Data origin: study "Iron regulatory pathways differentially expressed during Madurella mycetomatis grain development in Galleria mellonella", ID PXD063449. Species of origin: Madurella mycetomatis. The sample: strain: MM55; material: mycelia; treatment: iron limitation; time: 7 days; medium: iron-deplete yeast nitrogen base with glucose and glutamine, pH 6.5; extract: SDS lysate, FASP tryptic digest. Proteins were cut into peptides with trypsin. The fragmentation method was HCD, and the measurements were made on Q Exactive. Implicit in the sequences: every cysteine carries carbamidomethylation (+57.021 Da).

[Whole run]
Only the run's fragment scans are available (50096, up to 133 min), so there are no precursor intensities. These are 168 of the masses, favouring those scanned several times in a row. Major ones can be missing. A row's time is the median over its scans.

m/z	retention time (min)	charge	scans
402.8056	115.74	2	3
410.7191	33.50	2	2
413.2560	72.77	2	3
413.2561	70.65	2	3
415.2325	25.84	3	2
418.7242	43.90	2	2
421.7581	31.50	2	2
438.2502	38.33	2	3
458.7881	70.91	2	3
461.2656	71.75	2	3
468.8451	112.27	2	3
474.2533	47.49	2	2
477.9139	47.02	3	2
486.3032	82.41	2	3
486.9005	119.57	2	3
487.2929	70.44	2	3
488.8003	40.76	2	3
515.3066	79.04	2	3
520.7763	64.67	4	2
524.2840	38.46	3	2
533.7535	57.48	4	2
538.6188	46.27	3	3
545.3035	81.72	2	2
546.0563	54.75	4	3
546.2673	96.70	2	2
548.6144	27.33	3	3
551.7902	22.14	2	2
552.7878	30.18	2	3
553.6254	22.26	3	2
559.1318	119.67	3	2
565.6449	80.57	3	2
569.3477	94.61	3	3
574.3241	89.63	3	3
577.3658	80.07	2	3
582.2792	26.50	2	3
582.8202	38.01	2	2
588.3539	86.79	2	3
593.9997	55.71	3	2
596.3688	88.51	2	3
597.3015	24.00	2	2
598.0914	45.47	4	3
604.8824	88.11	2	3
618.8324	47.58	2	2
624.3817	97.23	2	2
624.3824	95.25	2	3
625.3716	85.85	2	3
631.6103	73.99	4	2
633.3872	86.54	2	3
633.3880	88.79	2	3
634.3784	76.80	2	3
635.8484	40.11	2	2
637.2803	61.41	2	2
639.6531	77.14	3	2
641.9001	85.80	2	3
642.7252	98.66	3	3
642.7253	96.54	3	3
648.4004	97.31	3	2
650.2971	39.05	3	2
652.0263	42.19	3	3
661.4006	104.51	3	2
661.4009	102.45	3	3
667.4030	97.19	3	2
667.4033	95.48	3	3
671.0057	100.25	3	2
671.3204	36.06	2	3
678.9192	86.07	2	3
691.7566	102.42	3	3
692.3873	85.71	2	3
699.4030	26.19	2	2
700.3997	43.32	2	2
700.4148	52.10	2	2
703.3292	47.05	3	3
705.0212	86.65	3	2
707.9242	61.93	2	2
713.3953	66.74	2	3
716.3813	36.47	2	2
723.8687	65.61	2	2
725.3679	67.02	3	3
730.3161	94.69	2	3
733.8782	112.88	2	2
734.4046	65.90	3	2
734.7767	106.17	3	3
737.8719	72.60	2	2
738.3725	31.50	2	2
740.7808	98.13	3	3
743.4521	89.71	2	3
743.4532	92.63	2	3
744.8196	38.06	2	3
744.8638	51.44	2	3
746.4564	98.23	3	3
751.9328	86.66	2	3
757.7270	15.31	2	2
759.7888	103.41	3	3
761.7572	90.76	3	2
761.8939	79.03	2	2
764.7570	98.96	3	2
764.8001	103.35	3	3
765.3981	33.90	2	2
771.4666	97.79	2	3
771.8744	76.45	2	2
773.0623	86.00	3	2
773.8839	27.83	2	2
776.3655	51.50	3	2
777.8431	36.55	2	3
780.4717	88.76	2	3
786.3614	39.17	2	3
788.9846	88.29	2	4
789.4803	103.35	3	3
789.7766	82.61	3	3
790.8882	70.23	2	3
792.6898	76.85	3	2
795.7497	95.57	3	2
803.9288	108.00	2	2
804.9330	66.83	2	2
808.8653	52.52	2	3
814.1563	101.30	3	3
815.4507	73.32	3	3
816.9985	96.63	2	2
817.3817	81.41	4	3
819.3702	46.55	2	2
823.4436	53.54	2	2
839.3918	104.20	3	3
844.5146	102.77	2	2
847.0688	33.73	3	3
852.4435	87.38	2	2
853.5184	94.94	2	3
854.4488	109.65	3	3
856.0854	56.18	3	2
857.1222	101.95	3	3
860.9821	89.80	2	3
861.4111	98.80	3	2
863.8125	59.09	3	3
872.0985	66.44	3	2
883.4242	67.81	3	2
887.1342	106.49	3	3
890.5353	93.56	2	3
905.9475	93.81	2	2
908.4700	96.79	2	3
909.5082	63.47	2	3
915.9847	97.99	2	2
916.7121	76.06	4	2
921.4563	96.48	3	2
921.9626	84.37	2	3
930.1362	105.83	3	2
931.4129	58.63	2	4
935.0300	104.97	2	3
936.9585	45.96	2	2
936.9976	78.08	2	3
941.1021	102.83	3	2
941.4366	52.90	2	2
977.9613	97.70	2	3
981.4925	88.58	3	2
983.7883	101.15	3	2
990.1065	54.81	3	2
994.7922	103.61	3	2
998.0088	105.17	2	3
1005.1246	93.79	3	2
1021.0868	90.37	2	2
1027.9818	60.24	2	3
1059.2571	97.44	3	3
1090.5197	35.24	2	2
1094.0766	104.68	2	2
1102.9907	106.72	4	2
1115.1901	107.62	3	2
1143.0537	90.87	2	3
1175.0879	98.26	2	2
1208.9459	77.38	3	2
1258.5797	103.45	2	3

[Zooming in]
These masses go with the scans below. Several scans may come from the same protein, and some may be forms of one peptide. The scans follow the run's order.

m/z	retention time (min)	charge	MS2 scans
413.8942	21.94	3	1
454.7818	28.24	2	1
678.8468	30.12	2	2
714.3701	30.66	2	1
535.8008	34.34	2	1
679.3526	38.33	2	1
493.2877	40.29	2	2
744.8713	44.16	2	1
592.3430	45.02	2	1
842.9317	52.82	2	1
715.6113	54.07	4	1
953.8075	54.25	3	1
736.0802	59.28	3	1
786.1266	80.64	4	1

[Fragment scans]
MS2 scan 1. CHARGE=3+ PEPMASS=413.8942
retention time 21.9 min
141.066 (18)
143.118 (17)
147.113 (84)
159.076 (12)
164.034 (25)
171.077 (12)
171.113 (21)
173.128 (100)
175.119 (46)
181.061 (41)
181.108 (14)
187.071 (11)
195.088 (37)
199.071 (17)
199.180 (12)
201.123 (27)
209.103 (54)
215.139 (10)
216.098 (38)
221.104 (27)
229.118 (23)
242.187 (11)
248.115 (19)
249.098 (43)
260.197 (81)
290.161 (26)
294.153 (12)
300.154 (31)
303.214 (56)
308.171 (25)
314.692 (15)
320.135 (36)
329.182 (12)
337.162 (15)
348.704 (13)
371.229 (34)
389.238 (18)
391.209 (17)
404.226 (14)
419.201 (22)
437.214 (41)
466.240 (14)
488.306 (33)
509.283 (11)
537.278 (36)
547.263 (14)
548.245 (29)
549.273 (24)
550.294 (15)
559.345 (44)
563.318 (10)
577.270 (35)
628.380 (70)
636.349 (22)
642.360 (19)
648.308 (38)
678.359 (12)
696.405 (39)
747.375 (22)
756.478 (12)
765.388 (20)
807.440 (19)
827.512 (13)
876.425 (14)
Assigned peaks: y1 at 147.113 | y2 at 260.197 | y3 at 389.238 | y4 at 488.306 | y5 at 559.345 | y6 at 696.405 | y6++ at 348.704 | b2 at 216.098 | y2-H2O at 242.187 | y3-H2O at 371.229 | y7-NH3 at 807.440 | b2-NH3 at 199.071 | AVE internal at 300.154 | HAV internal at 308.171 | QSL internal at 329.182 | QHA internal at 337.162 | HAVE internal at 437.214 | SLQH internal at 466.240
Ranking:
1) SQSLQHAVELK	99%
Protein: Adenylate kinase (ADK1, A0A175WAX1)

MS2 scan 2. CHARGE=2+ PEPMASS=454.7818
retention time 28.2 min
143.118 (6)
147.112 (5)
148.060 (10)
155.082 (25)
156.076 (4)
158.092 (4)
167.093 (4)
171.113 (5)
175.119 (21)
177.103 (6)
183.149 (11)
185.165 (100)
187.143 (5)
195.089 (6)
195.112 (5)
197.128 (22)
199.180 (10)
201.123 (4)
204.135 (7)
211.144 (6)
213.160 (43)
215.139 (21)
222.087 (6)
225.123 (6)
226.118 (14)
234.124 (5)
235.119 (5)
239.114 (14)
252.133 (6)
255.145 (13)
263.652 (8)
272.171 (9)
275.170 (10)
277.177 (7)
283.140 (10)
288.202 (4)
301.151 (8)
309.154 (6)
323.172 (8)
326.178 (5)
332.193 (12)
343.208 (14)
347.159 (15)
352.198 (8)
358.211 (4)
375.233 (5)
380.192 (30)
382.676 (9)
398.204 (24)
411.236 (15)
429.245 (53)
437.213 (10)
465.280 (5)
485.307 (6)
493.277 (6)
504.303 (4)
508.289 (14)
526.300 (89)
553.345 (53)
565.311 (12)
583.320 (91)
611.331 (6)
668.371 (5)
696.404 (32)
Assigned peaks: y1 at 147.112 | y2 at 204.135 | y3 at 275.170 | y4 at 332.193 | y5 at 429.245 | y6 at 526.300 | y6++ at 263.652 | y7 at 583.320 | y8 at 696.404 | b2 at 213.160 | a2 at 185.165 | IG-CO internal at 143.118 | GP internal at 155.082 | IG internal at 171.113 | PP internal at 195.112 | PGA internal at 226.118 | GPP internal at 252.133 | PGAG internal at 283.140 | GPPG internal at 309.154 | PPGA internal at 323.172 | PPGAG internal at 380.192
Ranking:
1) VLIGPPGAGK	99%
Protein: Adenylate kinase (ADK1, A0A175WAX1)

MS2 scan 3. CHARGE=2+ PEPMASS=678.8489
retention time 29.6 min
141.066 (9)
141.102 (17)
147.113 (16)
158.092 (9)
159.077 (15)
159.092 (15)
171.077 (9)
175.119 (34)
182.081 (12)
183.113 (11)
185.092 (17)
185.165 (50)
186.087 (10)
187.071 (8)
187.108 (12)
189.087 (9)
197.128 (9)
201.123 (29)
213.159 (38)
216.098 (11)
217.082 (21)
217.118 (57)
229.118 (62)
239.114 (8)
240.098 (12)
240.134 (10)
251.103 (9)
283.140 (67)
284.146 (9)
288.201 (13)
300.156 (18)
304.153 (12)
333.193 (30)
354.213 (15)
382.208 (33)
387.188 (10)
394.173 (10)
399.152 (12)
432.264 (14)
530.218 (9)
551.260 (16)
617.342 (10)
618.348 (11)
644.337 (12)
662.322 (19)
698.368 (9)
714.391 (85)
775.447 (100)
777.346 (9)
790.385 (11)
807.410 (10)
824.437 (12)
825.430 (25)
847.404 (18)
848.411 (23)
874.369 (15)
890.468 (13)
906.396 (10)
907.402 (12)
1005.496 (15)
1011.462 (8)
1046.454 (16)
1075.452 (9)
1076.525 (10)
Assigned peaks: y1 at 147.113 | y2 at 333.193 | y3 at 432.264 | y5 at 617.342 | y6 at 714.391 | b2 at 229.118 | b3 at 300.156 | b4 at 387.188 | y7-NH3 at 825.430 | a2 at 201.123 | QPG internal at 283.140 | PGQV internal at 382.208 | imm. W at 159.092
Ranking:
1) IDASQQPGQVWK	99%
Protein: Adenylate kinase (ADK1, A0A175WAX1)

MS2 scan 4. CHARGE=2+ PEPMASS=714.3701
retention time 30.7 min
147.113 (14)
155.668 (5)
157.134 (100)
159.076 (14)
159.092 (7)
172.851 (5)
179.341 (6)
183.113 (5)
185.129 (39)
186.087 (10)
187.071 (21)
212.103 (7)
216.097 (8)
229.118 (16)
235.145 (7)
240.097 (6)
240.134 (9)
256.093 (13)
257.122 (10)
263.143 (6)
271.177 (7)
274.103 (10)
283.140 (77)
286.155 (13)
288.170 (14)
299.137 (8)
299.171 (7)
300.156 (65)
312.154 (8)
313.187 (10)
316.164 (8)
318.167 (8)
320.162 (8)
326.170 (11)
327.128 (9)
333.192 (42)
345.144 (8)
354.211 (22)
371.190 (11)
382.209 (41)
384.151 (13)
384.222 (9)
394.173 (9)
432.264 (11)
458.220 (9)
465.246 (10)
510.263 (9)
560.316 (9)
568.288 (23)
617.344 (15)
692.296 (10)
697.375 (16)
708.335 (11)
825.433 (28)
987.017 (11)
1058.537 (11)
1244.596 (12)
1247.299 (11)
Compared with scan 3, this peptide measures about 71.04 Da heavier. Recurring here: scan 3's y1, y2, y3 and y5. Moved by the same mass: scan 3's b2 to 300.156 (b3 here), b3 to 371.190 (b4 here), b4 to 458.220 (b5 here).
Assigned peaks: y1 at 147.113 | y2 at 333.192 | y3 at 432.264 | y4 at 560.316 | y5 at 617.344 | b2 at 185.129 | b3 at 300.156 | b4 at 371.190 | b5 at 458.220 | y2-NH3 at 316.164 | y6-NH3 at 697.375 | y7-NH3 at 825.433 | a2 at 157.134 | AS internal at 159.076 | GQ internal at 186.087 | DA internal at 187.071 | SQ internal at 216.097 | ID internal at 229.118 | DAS-H2O internal at 256.093 | QQ internal at 257.122 | DAS internal at 274.103 | QPG internal at 283.140 | VW internal at 286.155 | PGQV internal at 382.209 | PGQVW internal at 568.288 | imm. W at 159.092
Ranking:
1) AIDASQQPGQVWK	99%
Protein: Adenylate kinase (ADK1, A0A175WAX1)

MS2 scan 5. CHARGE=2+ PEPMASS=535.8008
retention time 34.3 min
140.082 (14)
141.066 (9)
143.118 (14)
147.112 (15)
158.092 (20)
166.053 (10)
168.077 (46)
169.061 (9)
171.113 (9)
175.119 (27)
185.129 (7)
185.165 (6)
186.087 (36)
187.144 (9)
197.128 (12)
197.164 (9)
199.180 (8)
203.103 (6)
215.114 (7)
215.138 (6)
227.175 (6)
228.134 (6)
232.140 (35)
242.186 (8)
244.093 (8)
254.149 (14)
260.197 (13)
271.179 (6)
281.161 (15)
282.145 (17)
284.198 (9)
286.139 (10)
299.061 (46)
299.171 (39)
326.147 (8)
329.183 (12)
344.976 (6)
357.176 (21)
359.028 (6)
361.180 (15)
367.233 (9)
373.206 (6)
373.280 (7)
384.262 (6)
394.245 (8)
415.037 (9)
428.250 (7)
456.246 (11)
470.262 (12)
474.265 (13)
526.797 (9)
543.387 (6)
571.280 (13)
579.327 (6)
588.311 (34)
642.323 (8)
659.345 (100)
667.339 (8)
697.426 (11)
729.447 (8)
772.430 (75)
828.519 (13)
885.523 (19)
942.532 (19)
Assigned peaks: y1 at 175.119 | y2 at 232.140 | y3 at 361.180 | y4 at 474.265 | y5 at 588.311 | y6 at 659.345 | y7 at 772.430 | y8 at 885.523 | y9 at 942.532 | b2 at 186.087 | b3 at 299.171 | y2-NH3 at 215.114 | y5-NH3 at 571.280 | y6-NH3 at 642.323 | b2-H2O at 168.077 | b2-NH3 at 169.061 | b3-H2O at 281.161 | b3-NH3 at 282.145 | b4-H2O at 394.245 | b6-H2O at 579.327 | a2 at 158.092 | a3 at 271.179 | precursor-H2O++ at 526.797 | GI-CO internal at 143.118 | GI internal at 171.113 | IA internal at 185.129 | II-CO internal at 199.180 | II internal at 227.175 | NI internal at 228.134 | GII internal at 284.198 | NIE internal at 357.176
Ranking:
1) QGIIANIEGR	99%
Protein: Adenylate kinase (ADK1, A0A175WAX1)

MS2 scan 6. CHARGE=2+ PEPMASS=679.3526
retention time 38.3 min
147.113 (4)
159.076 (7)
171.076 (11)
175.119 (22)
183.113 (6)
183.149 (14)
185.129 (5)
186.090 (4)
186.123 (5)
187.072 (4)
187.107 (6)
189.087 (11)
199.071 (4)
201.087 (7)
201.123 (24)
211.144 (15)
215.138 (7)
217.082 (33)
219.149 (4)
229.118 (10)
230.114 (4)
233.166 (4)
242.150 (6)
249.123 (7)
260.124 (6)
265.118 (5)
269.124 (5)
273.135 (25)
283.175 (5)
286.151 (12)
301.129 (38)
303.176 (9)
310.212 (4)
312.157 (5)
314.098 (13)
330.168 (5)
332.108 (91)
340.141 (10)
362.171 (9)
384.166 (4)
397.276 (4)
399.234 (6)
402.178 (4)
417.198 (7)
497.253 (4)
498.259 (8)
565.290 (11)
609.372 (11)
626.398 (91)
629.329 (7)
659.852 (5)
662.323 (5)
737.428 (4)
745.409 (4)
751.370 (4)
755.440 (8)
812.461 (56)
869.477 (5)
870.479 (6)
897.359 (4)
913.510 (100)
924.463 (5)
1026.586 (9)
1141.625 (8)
Assigned peaks: y1 at 175.119 | y2 at 303.176 | y5 at 626.398 | y6 at 755.440 | y7 at 812.461 | y8 at 913.510 | y9 at 1026.586 | y10 at 1141.625 | b2 at 217.082 | b3 at 332.108 | y2-NH3 at 286.151 | y3-NH3 at 399.234 | y5-NH3 at 609.372 | y6-H2O at 737.428 | b2-H2O at 199.071 | b3-H2O at 314.098 | a2 at 189.087 | TG internal at 159.076 | PL-CO internal at 183.149 | GE internal at 187.072 | DI-CO internal at 201.123 | PL internal at 211.144 | IT internal at 215.138 | DI internal at 229.118 | IQ internal at 242.150 | DIT-H2O internal at 312.157 | DIT internal at 330.168
Ranking:
1) TDDITGEPLIQR	99%
Protein: Adenylate kinase (ADK1, A0A175WAX1)

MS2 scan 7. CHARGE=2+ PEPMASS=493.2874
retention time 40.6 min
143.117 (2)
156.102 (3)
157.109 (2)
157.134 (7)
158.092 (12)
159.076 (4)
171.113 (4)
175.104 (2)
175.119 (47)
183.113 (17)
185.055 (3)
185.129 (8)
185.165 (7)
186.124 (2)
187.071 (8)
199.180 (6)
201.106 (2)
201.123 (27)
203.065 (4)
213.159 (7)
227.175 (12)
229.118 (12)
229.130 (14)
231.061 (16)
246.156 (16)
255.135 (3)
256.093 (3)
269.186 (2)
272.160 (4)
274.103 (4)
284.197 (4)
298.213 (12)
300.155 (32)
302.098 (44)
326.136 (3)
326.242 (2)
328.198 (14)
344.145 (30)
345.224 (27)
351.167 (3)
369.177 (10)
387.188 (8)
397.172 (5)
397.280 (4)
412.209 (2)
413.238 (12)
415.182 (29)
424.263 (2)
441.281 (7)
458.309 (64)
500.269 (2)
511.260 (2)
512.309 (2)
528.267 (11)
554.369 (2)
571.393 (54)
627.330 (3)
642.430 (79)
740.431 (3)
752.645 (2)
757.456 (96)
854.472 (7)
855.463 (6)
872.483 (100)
Assigned peaks: y1 at 175.119 | y2 at 246.156 | y3 at 345.224 | y4 at 458.309 | y5 at 571.393 | y6 at 642.430 | y7 at 757.456 | y8 at 872.483 | b2 at 229.118 | b3 at 344.145 | b4 at 415.182 | b5 at 528.267 | y1-H2O at 157.109 | y1-NH3 at 158.092 | y2-NH3 at 229.130 | y3-NH3 at 328.198 | y4-NH3 at 441.281 | y5-NH3 at 554.369 | y8-H2O at 854.472 | y8-NH3 at 855.463 | b3-H2O at 326.136 | b4-H2O at 397.172 | a2 at 201.123 | a4 at 387.188 | a5 at 500.269 | VA-CO internal at 143.117 | AL-CO internal at 157.134 | DA-CO internal at 159.076 | VA internal at 171.113 | AL internal at 185.129 | LV-CO internal at 185.165 | DA internal at 187.071 | LL-CO internal at 199.180 | DD-CO internal at 203.065 | LV internal at 213.159 | LL internal at 227.175 | DD internal at 231.061 | LVA internal at 284.197 | ALL internal at 298.213 | DAL internal at 300.155 | DDA internal at 302.098 | LLV internal at 326.242 | ALLV internal at 397.280 | DALL internal at 413.238
Ranking:
1) IDDALLVAR	99%
Protein: Adenylate kinase (ADK1, A0A175WAX1)

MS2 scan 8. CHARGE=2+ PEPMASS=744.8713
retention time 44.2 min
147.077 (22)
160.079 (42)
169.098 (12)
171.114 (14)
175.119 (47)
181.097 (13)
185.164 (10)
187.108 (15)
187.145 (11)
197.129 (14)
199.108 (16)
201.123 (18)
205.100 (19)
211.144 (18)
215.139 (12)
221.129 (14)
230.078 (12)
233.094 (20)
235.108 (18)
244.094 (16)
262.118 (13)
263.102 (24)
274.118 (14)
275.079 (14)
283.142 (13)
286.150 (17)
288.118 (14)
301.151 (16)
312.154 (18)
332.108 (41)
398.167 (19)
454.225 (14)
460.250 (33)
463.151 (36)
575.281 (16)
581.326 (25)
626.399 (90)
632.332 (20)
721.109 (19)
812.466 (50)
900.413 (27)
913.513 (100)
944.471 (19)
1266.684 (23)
Compared with scan 6, the neutral mass is about 131.04 Da heavier. Shared peaks include that scan's y1, y5, y7 and y8. Moved by the same mass: scan 6's b3 to 463.151 (b4 here).
Assigned peaks: y1 at 175.119 | y5 at 626.399 | y7 at 812.466 | y8 at 913.513 | b2 at 233.094 | b4 at 463.151 | y2-NH3 at 286.150 | a2 at 205.100 | TGE internal at 288.118 | TDD internal at 332.108
Ranking:
1) MTDDITGEPLIQR	99%
Protein: Adenylate kinase (ADK1, A0A175WAX1)

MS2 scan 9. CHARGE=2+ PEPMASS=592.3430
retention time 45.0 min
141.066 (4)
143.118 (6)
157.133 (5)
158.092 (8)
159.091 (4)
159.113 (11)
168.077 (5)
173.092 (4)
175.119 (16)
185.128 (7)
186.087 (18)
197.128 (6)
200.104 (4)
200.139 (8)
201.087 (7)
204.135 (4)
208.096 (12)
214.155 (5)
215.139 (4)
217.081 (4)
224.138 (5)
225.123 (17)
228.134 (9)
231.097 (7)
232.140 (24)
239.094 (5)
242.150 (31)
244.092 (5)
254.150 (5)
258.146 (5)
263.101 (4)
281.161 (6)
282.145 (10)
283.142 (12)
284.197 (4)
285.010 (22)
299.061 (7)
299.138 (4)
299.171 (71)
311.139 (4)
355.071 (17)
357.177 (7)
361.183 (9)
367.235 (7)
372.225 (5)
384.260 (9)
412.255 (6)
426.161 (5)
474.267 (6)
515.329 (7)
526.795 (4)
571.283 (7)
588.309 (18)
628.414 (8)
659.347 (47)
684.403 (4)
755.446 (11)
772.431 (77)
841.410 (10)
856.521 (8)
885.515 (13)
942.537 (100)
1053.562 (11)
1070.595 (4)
Relative to scan 5, this peptide measures about 113.08 Da heavier. The peaks in common include scan 5's y2, y3, y4, y5, y6, y7, y8 and y9. Moved by the same mass: that scan's b2 to 299.171 (b3 here), b3 to 412.255 (b4 here).
Assigned peaks: y1 at 175.119 | y2 at 232.140 | y3 at 361.183 | y4 at 474.267 | y5 at 588.309 | y6 at 659.347 | y7 at 772.431 | y8 at 885.515 | y9 at 942.537 | y10 at 1070.595 | b2 at 242.150 | b3 at 299.171 | b4 at 412.255 | y1-NH3 at 158.092 | y5-NH3 at 571.283 | y10-NH3 at 1053.562 | y10-H2O++ at 526.795 | b2-H2O at 224.138 | b2-NH3 at 225.123 | b3-H2O at 281.161 | b3-NH3 at 282.145 | a2 at 214.155 | a4 at 384.260 | IA-CO internal at 157.133 | IA internal at 185.128 | QG internal at 186.087 | NI-CO internal at 200.139 | NI internal at 228.134 | GII internal at 284.197 | NIE internal at 357.177
Ranking:
1) LQGIIANIEGR	99%
Protein: Adenylate kinase (ADK1, A0A175WAX1)

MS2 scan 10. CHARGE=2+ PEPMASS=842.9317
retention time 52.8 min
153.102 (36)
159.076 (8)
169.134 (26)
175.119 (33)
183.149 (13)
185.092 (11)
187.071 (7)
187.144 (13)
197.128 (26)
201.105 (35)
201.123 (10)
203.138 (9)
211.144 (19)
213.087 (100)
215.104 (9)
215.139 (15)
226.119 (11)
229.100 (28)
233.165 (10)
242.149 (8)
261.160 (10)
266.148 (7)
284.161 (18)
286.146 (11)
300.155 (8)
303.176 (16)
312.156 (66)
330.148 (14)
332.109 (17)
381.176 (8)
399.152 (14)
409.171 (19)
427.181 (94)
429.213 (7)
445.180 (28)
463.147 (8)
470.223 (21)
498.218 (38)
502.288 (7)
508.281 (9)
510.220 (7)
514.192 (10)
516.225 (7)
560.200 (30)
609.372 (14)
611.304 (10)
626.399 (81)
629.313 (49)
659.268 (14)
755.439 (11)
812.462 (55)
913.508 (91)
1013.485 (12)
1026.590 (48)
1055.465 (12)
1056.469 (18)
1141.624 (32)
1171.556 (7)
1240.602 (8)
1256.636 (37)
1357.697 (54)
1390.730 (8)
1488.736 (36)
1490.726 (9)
Relative to scan 8, the neutral mass is about 196.12 Da heavier. Recurring here: scan 8's y1, y5, y7 and y8. Shifted by that mass: that scan's b2 to 429.213 (b4 here), b4 to 659.268 (b6 here).
Assigned peaks: y1 at 175.119 | y2 at 303.176 | y5 at 626.399 | y6 at 755.439 | y7 at 812.462 | y8 at 913.508 | y9 at 1026.590 | y10 at 1141.624 | y11 at 1256.636 | y12 at 1357.697 | y13 at 1488.736 | b2 at 197.128 | b4 at 429.213 | b6 at 659.268 | y2-NH3 at 286.146 | y5-NH3 at 609.372 | a2 at 169.134 | PMT internal at 330.148 | TDD internal at 332.109 | MTDD internal at 463.147 | PMTDD internal at 560.200
Ranking:
1) VPMTDDITGEPLIQR	99%
Protein: Adenylate kinase (ADK1, A0A175WAX1)

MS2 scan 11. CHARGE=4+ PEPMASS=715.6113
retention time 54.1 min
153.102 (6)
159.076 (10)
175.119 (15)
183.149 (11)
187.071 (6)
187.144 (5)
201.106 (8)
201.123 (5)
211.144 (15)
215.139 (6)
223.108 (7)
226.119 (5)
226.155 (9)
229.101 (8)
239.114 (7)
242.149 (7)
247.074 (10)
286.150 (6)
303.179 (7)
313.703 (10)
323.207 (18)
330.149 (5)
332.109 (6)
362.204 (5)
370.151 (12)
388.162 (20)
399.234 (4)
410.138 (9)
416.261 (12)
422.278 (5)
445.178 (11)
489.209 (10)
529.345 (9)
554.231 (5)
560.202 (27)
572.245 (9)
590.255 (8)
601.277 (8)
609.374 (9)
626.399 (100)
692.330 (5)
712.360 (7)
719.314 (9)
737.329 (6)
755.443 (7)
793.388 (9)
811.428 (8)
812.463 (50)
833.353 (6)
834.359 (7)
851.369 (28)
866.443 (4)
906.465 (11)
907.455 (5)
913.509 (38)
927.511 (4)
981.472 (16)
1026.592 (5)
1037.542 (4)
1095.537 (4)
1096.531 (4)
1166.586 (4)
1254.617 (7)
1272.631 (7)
Assigned peaks: y1 at 175.119 | y2 at 303.179 | y3 at 416.261 | y4 at 529.345 | y5 at 626.399 | y5++ at 313.703 | y6 at 755.443 | y7 at 812.463 | y8 at 913.509 | y9 at 1026.592 | b3 at 388.162 | b4 at 489.209 | b5 at 590.255 | b6 at 737.329 | b7 at 851.369 | b11 at 1272.631 | y2-NH3 at 286.150 | y3-NH3 at 399.234 | y5-NH3 at 609.374 | b3-H2O at 370.151 | b5-H2O at 572.245 | b6-H2O at 719.314 | b7-H2O at 833.353 | b11-H2O at 1254.617 | a2 at 223.108 | TG internal at 159.076 | PL-CO internal at 183.149 | GE internal at 187.071 | IT-CO internal at 187.144 | PM-CO internal at 201.106 | PL internal at 211.144 | IT internal at 215.139 | PK internal at 226.155 | PM internal at 229.101 | HT internal at 239.114 | IQ internal at 242.149 | PPK internal at 323.207 | PMT internal at 330.149 | TDD internal at 332.109 | PPKV internal at 422.278 | PMTD internal at 445.178 | PMTDD internal at 560.202 | b7-H2O iso1 at 834.359
Ranking:
1) SYHTTFNPPKVPMTDDITGEPLIQR as its M+2 isotope	99%
Protein: Adenylate kinase (ADK1, A0A175WAX1)

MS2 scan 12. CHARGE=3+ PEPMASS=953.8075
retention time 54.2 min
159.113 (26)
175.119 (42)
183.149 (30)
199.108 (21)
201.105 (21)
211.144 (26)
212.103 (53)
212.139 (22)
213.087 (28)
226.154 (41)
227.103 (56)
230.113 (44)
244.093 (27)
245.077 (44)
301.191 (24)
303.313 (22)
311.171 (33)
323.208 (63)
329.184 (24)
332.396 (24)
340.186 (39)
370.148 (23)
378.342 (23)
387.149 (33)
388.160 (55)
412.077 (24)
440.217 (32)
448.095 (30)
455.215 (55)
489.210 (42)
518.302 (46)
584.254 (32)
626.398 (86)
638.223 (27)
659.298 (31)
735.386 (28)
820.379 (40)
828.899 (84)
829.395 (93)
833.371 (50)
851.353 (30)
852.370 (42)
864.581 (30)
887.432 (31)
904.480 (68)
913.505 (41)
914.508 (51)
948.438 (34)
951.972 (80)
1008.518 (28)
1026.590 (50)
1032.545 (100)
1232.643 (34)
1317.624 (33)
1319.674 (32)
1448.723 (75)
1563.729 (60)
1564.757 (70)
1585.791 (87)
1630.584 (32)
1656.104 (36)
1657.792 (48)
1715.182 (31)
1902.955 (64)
Assigned peaks: y1 at 175.119 | y5 at 626.398 | y8 at 913.505 | y9 at 1026.590 | y14 at 1585.791 | b3 at 388.160 | b4 at 489.210 | b3-H2O at 370.148 | y8 iso1 at 914.508
Ranking:
1) SYHTTFN(deam)PPKVPMTDDITGEPLIQR as its M+1 isotope	55%
2) SYHTTFNPPKVPMTDDITGEPLIQR as its M+2 isotope	35%
Deamidation and a 13C precursor both add about 1 Da.
Protein: Adenylate kinase (ADK1, A0A175WAX1)
Probable second peptide in the scan: AASVEAADELPEIDESTVQGLSESQRK [z=3] - b3 at 230.113 | b4 at 329.184 | y4 at 518.302 | y8 at 904.480 | y9 at 1032.545 | y13 at 1448.723

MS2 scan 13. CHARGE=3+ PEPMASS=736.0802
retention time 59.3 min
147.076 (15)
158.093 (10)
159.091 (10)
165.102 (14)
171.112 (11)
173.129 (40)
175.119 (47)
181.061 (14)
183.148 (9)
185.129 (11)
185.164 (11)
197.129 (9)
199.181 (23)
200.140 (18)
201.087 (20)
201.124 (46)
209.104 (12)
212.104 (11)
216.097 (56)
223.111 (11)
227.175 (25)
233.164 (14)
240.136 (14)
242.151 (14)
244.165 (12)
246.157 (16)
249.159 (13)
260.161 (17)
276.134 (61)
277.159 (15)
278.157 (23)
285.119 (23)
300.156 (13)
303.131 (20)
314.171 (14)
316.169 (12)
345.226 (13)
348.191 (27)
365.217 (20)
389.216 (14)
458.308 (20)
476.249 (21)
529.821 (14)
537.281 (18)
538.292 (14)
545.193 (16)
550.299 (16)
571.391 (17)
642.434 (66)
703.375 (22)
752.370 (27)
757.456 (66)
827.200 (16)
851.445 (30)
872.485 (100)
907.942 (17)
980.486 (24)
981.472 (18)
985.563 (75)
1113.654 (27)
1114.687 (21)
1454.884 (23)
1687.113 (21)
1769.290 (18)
Relative to scan 1, the neutral mass is about 966.56 Da heavier. Shared peaks include that scan's b2. Shifted by that mass: that scan's y1 to 1113.654 (y10 here), y4 to 1454.884 (y13 here).
Assigned peaks: y1 at 175.119 | y2 at 246.157 | y3 at 345.226 | y4 at 458.308 | y5 at 571.391 | y6 at 642.434 | y7 at 757.456 | y8 at 872.485 | y9 at 985.563 | y10 at 1113.654 | y13 at 1454.884 | b2 at 216.097 | b3 at 303.131 | b7 at 752.370 | b8 at 851.445 | b9 at 980.486 | y1-NH3 at 158.093 | b3-H2O at 285.119 | AV internal at 171.112 | SL-CO internal at 173.129 | AL internal at 185.129 | LL-CO internal at 199.181 | SL internal at 201.124 | HA internal at 209.104 | LL internal at 227.175 | LQ internal at 242.151 | AVE internal at 300.156
Ranking:
1) SQSLQHAVELKIDDALLVAR	99%
Protein: Adenylate kinase (ADK1, A0A175WAX1)

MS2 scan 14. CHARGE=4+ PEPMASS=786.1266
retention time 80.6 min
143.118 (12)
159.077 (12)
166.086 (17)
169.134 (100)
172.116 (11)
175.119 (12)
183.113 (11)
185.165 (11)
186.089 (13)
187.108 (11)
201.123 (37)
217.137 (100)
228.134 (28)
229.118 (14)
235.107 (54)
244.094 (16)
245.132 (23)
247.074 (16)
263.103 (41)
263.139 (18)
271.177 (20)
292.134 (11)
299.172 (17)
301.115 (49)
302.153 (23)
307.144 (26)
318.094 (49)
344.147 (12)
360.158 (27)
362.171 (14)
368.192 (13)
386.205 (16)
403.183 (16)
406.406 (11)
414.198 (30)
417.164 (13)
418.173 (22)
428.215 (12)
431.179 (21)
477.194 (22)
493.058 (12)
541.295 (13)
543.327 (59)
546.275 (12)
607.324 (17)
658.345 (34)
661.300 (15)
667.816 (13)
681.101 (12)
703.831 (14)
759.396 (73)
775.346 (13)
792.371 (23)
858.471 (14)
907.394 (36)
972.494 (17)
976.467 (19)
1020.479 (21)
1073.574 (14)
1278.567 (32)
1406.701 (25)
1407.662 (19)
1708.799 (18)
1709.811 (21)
Assigned peaks: y2 at 307.144 | y6 at 792.371 | y7 at 907.394 | y8 at 1020.479 | y10 at 1278.567 | y11++ at 703.831 | y16++ at 976.467 | b2 at 245.132 | b3 at 360.158 | y3-H2O at 418.173 | y4-H2O at 546.275 | y5-NH3 at 661.300 | y6-NH3 at 775.346 | b26-H2O++ at 1407.662 | a2 at 217.137 | AGG internal at 186.089 | GGL internal at 228.134 | DAG internal at 244.094 | AGGL internal at 299.172 | DAGG internal at 301.115 | MIG internal at 302.153 | SDD internal at 318.094 | DDI internal at 344.147 | VSDD internal at 417.164 | SDDI internal at 431.179
Ranking:
1) IMDAGGLVSDDIMIGMIKEELDNNKECK as its M+3 isotope	90%
Protein: Adenylate kinase (ADK1, A0A175WAX1)

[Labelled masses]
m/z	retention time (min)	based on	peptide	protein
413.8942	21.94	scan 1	SQSLQHAVELK	ADK1
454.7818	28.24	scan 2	VLIGPPGAGK	ADK1
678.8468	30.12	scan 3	IDASQQPGQVWK	ADK1
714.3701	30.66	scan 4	AIDASQQPGQVWK	ADK1
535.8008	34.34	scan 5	QGIIANIEGR	ADK1
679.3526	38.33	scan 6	TDDITGEPLIQR	ADK1
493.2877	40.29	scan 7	IDDALLVAR	ADK1
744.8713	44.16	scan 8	MTDDITGEPLIQR	ADK1
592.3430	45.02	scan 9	LQGIIANIEGR	ADK1
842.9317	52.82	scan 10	VPMTDDITGEPLIQR	ADK1
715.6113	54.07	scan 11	SYHTTFNPPKVPMTDDITGEPLIQR as its M+2 isotope	ADK1
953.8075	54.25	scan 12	SYHTTFN(deam)PPKVPMTDDITGEPLIQR as its M+1 isotope (uncertain)	ADK1
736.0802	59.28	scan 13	SQSLQHAVELKIDDALLVAR	ADK1
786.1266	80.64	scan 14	IMDAGGLVSDDIMIGMIKEELDNNKECK as its M+3 isotope	ADK1

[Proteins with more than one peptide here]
- Scans 1, 2, 3, 4, 5, 6, 7, 8, 9, 10, 11, 12, 13 and 14: 13 peptides of Adenylate kinase (ADK1, A0A175WAX1). These scans cover residues 11-21, 44-53, 92-119, 145-164, 177-201 and 235-247 of its 270 residues.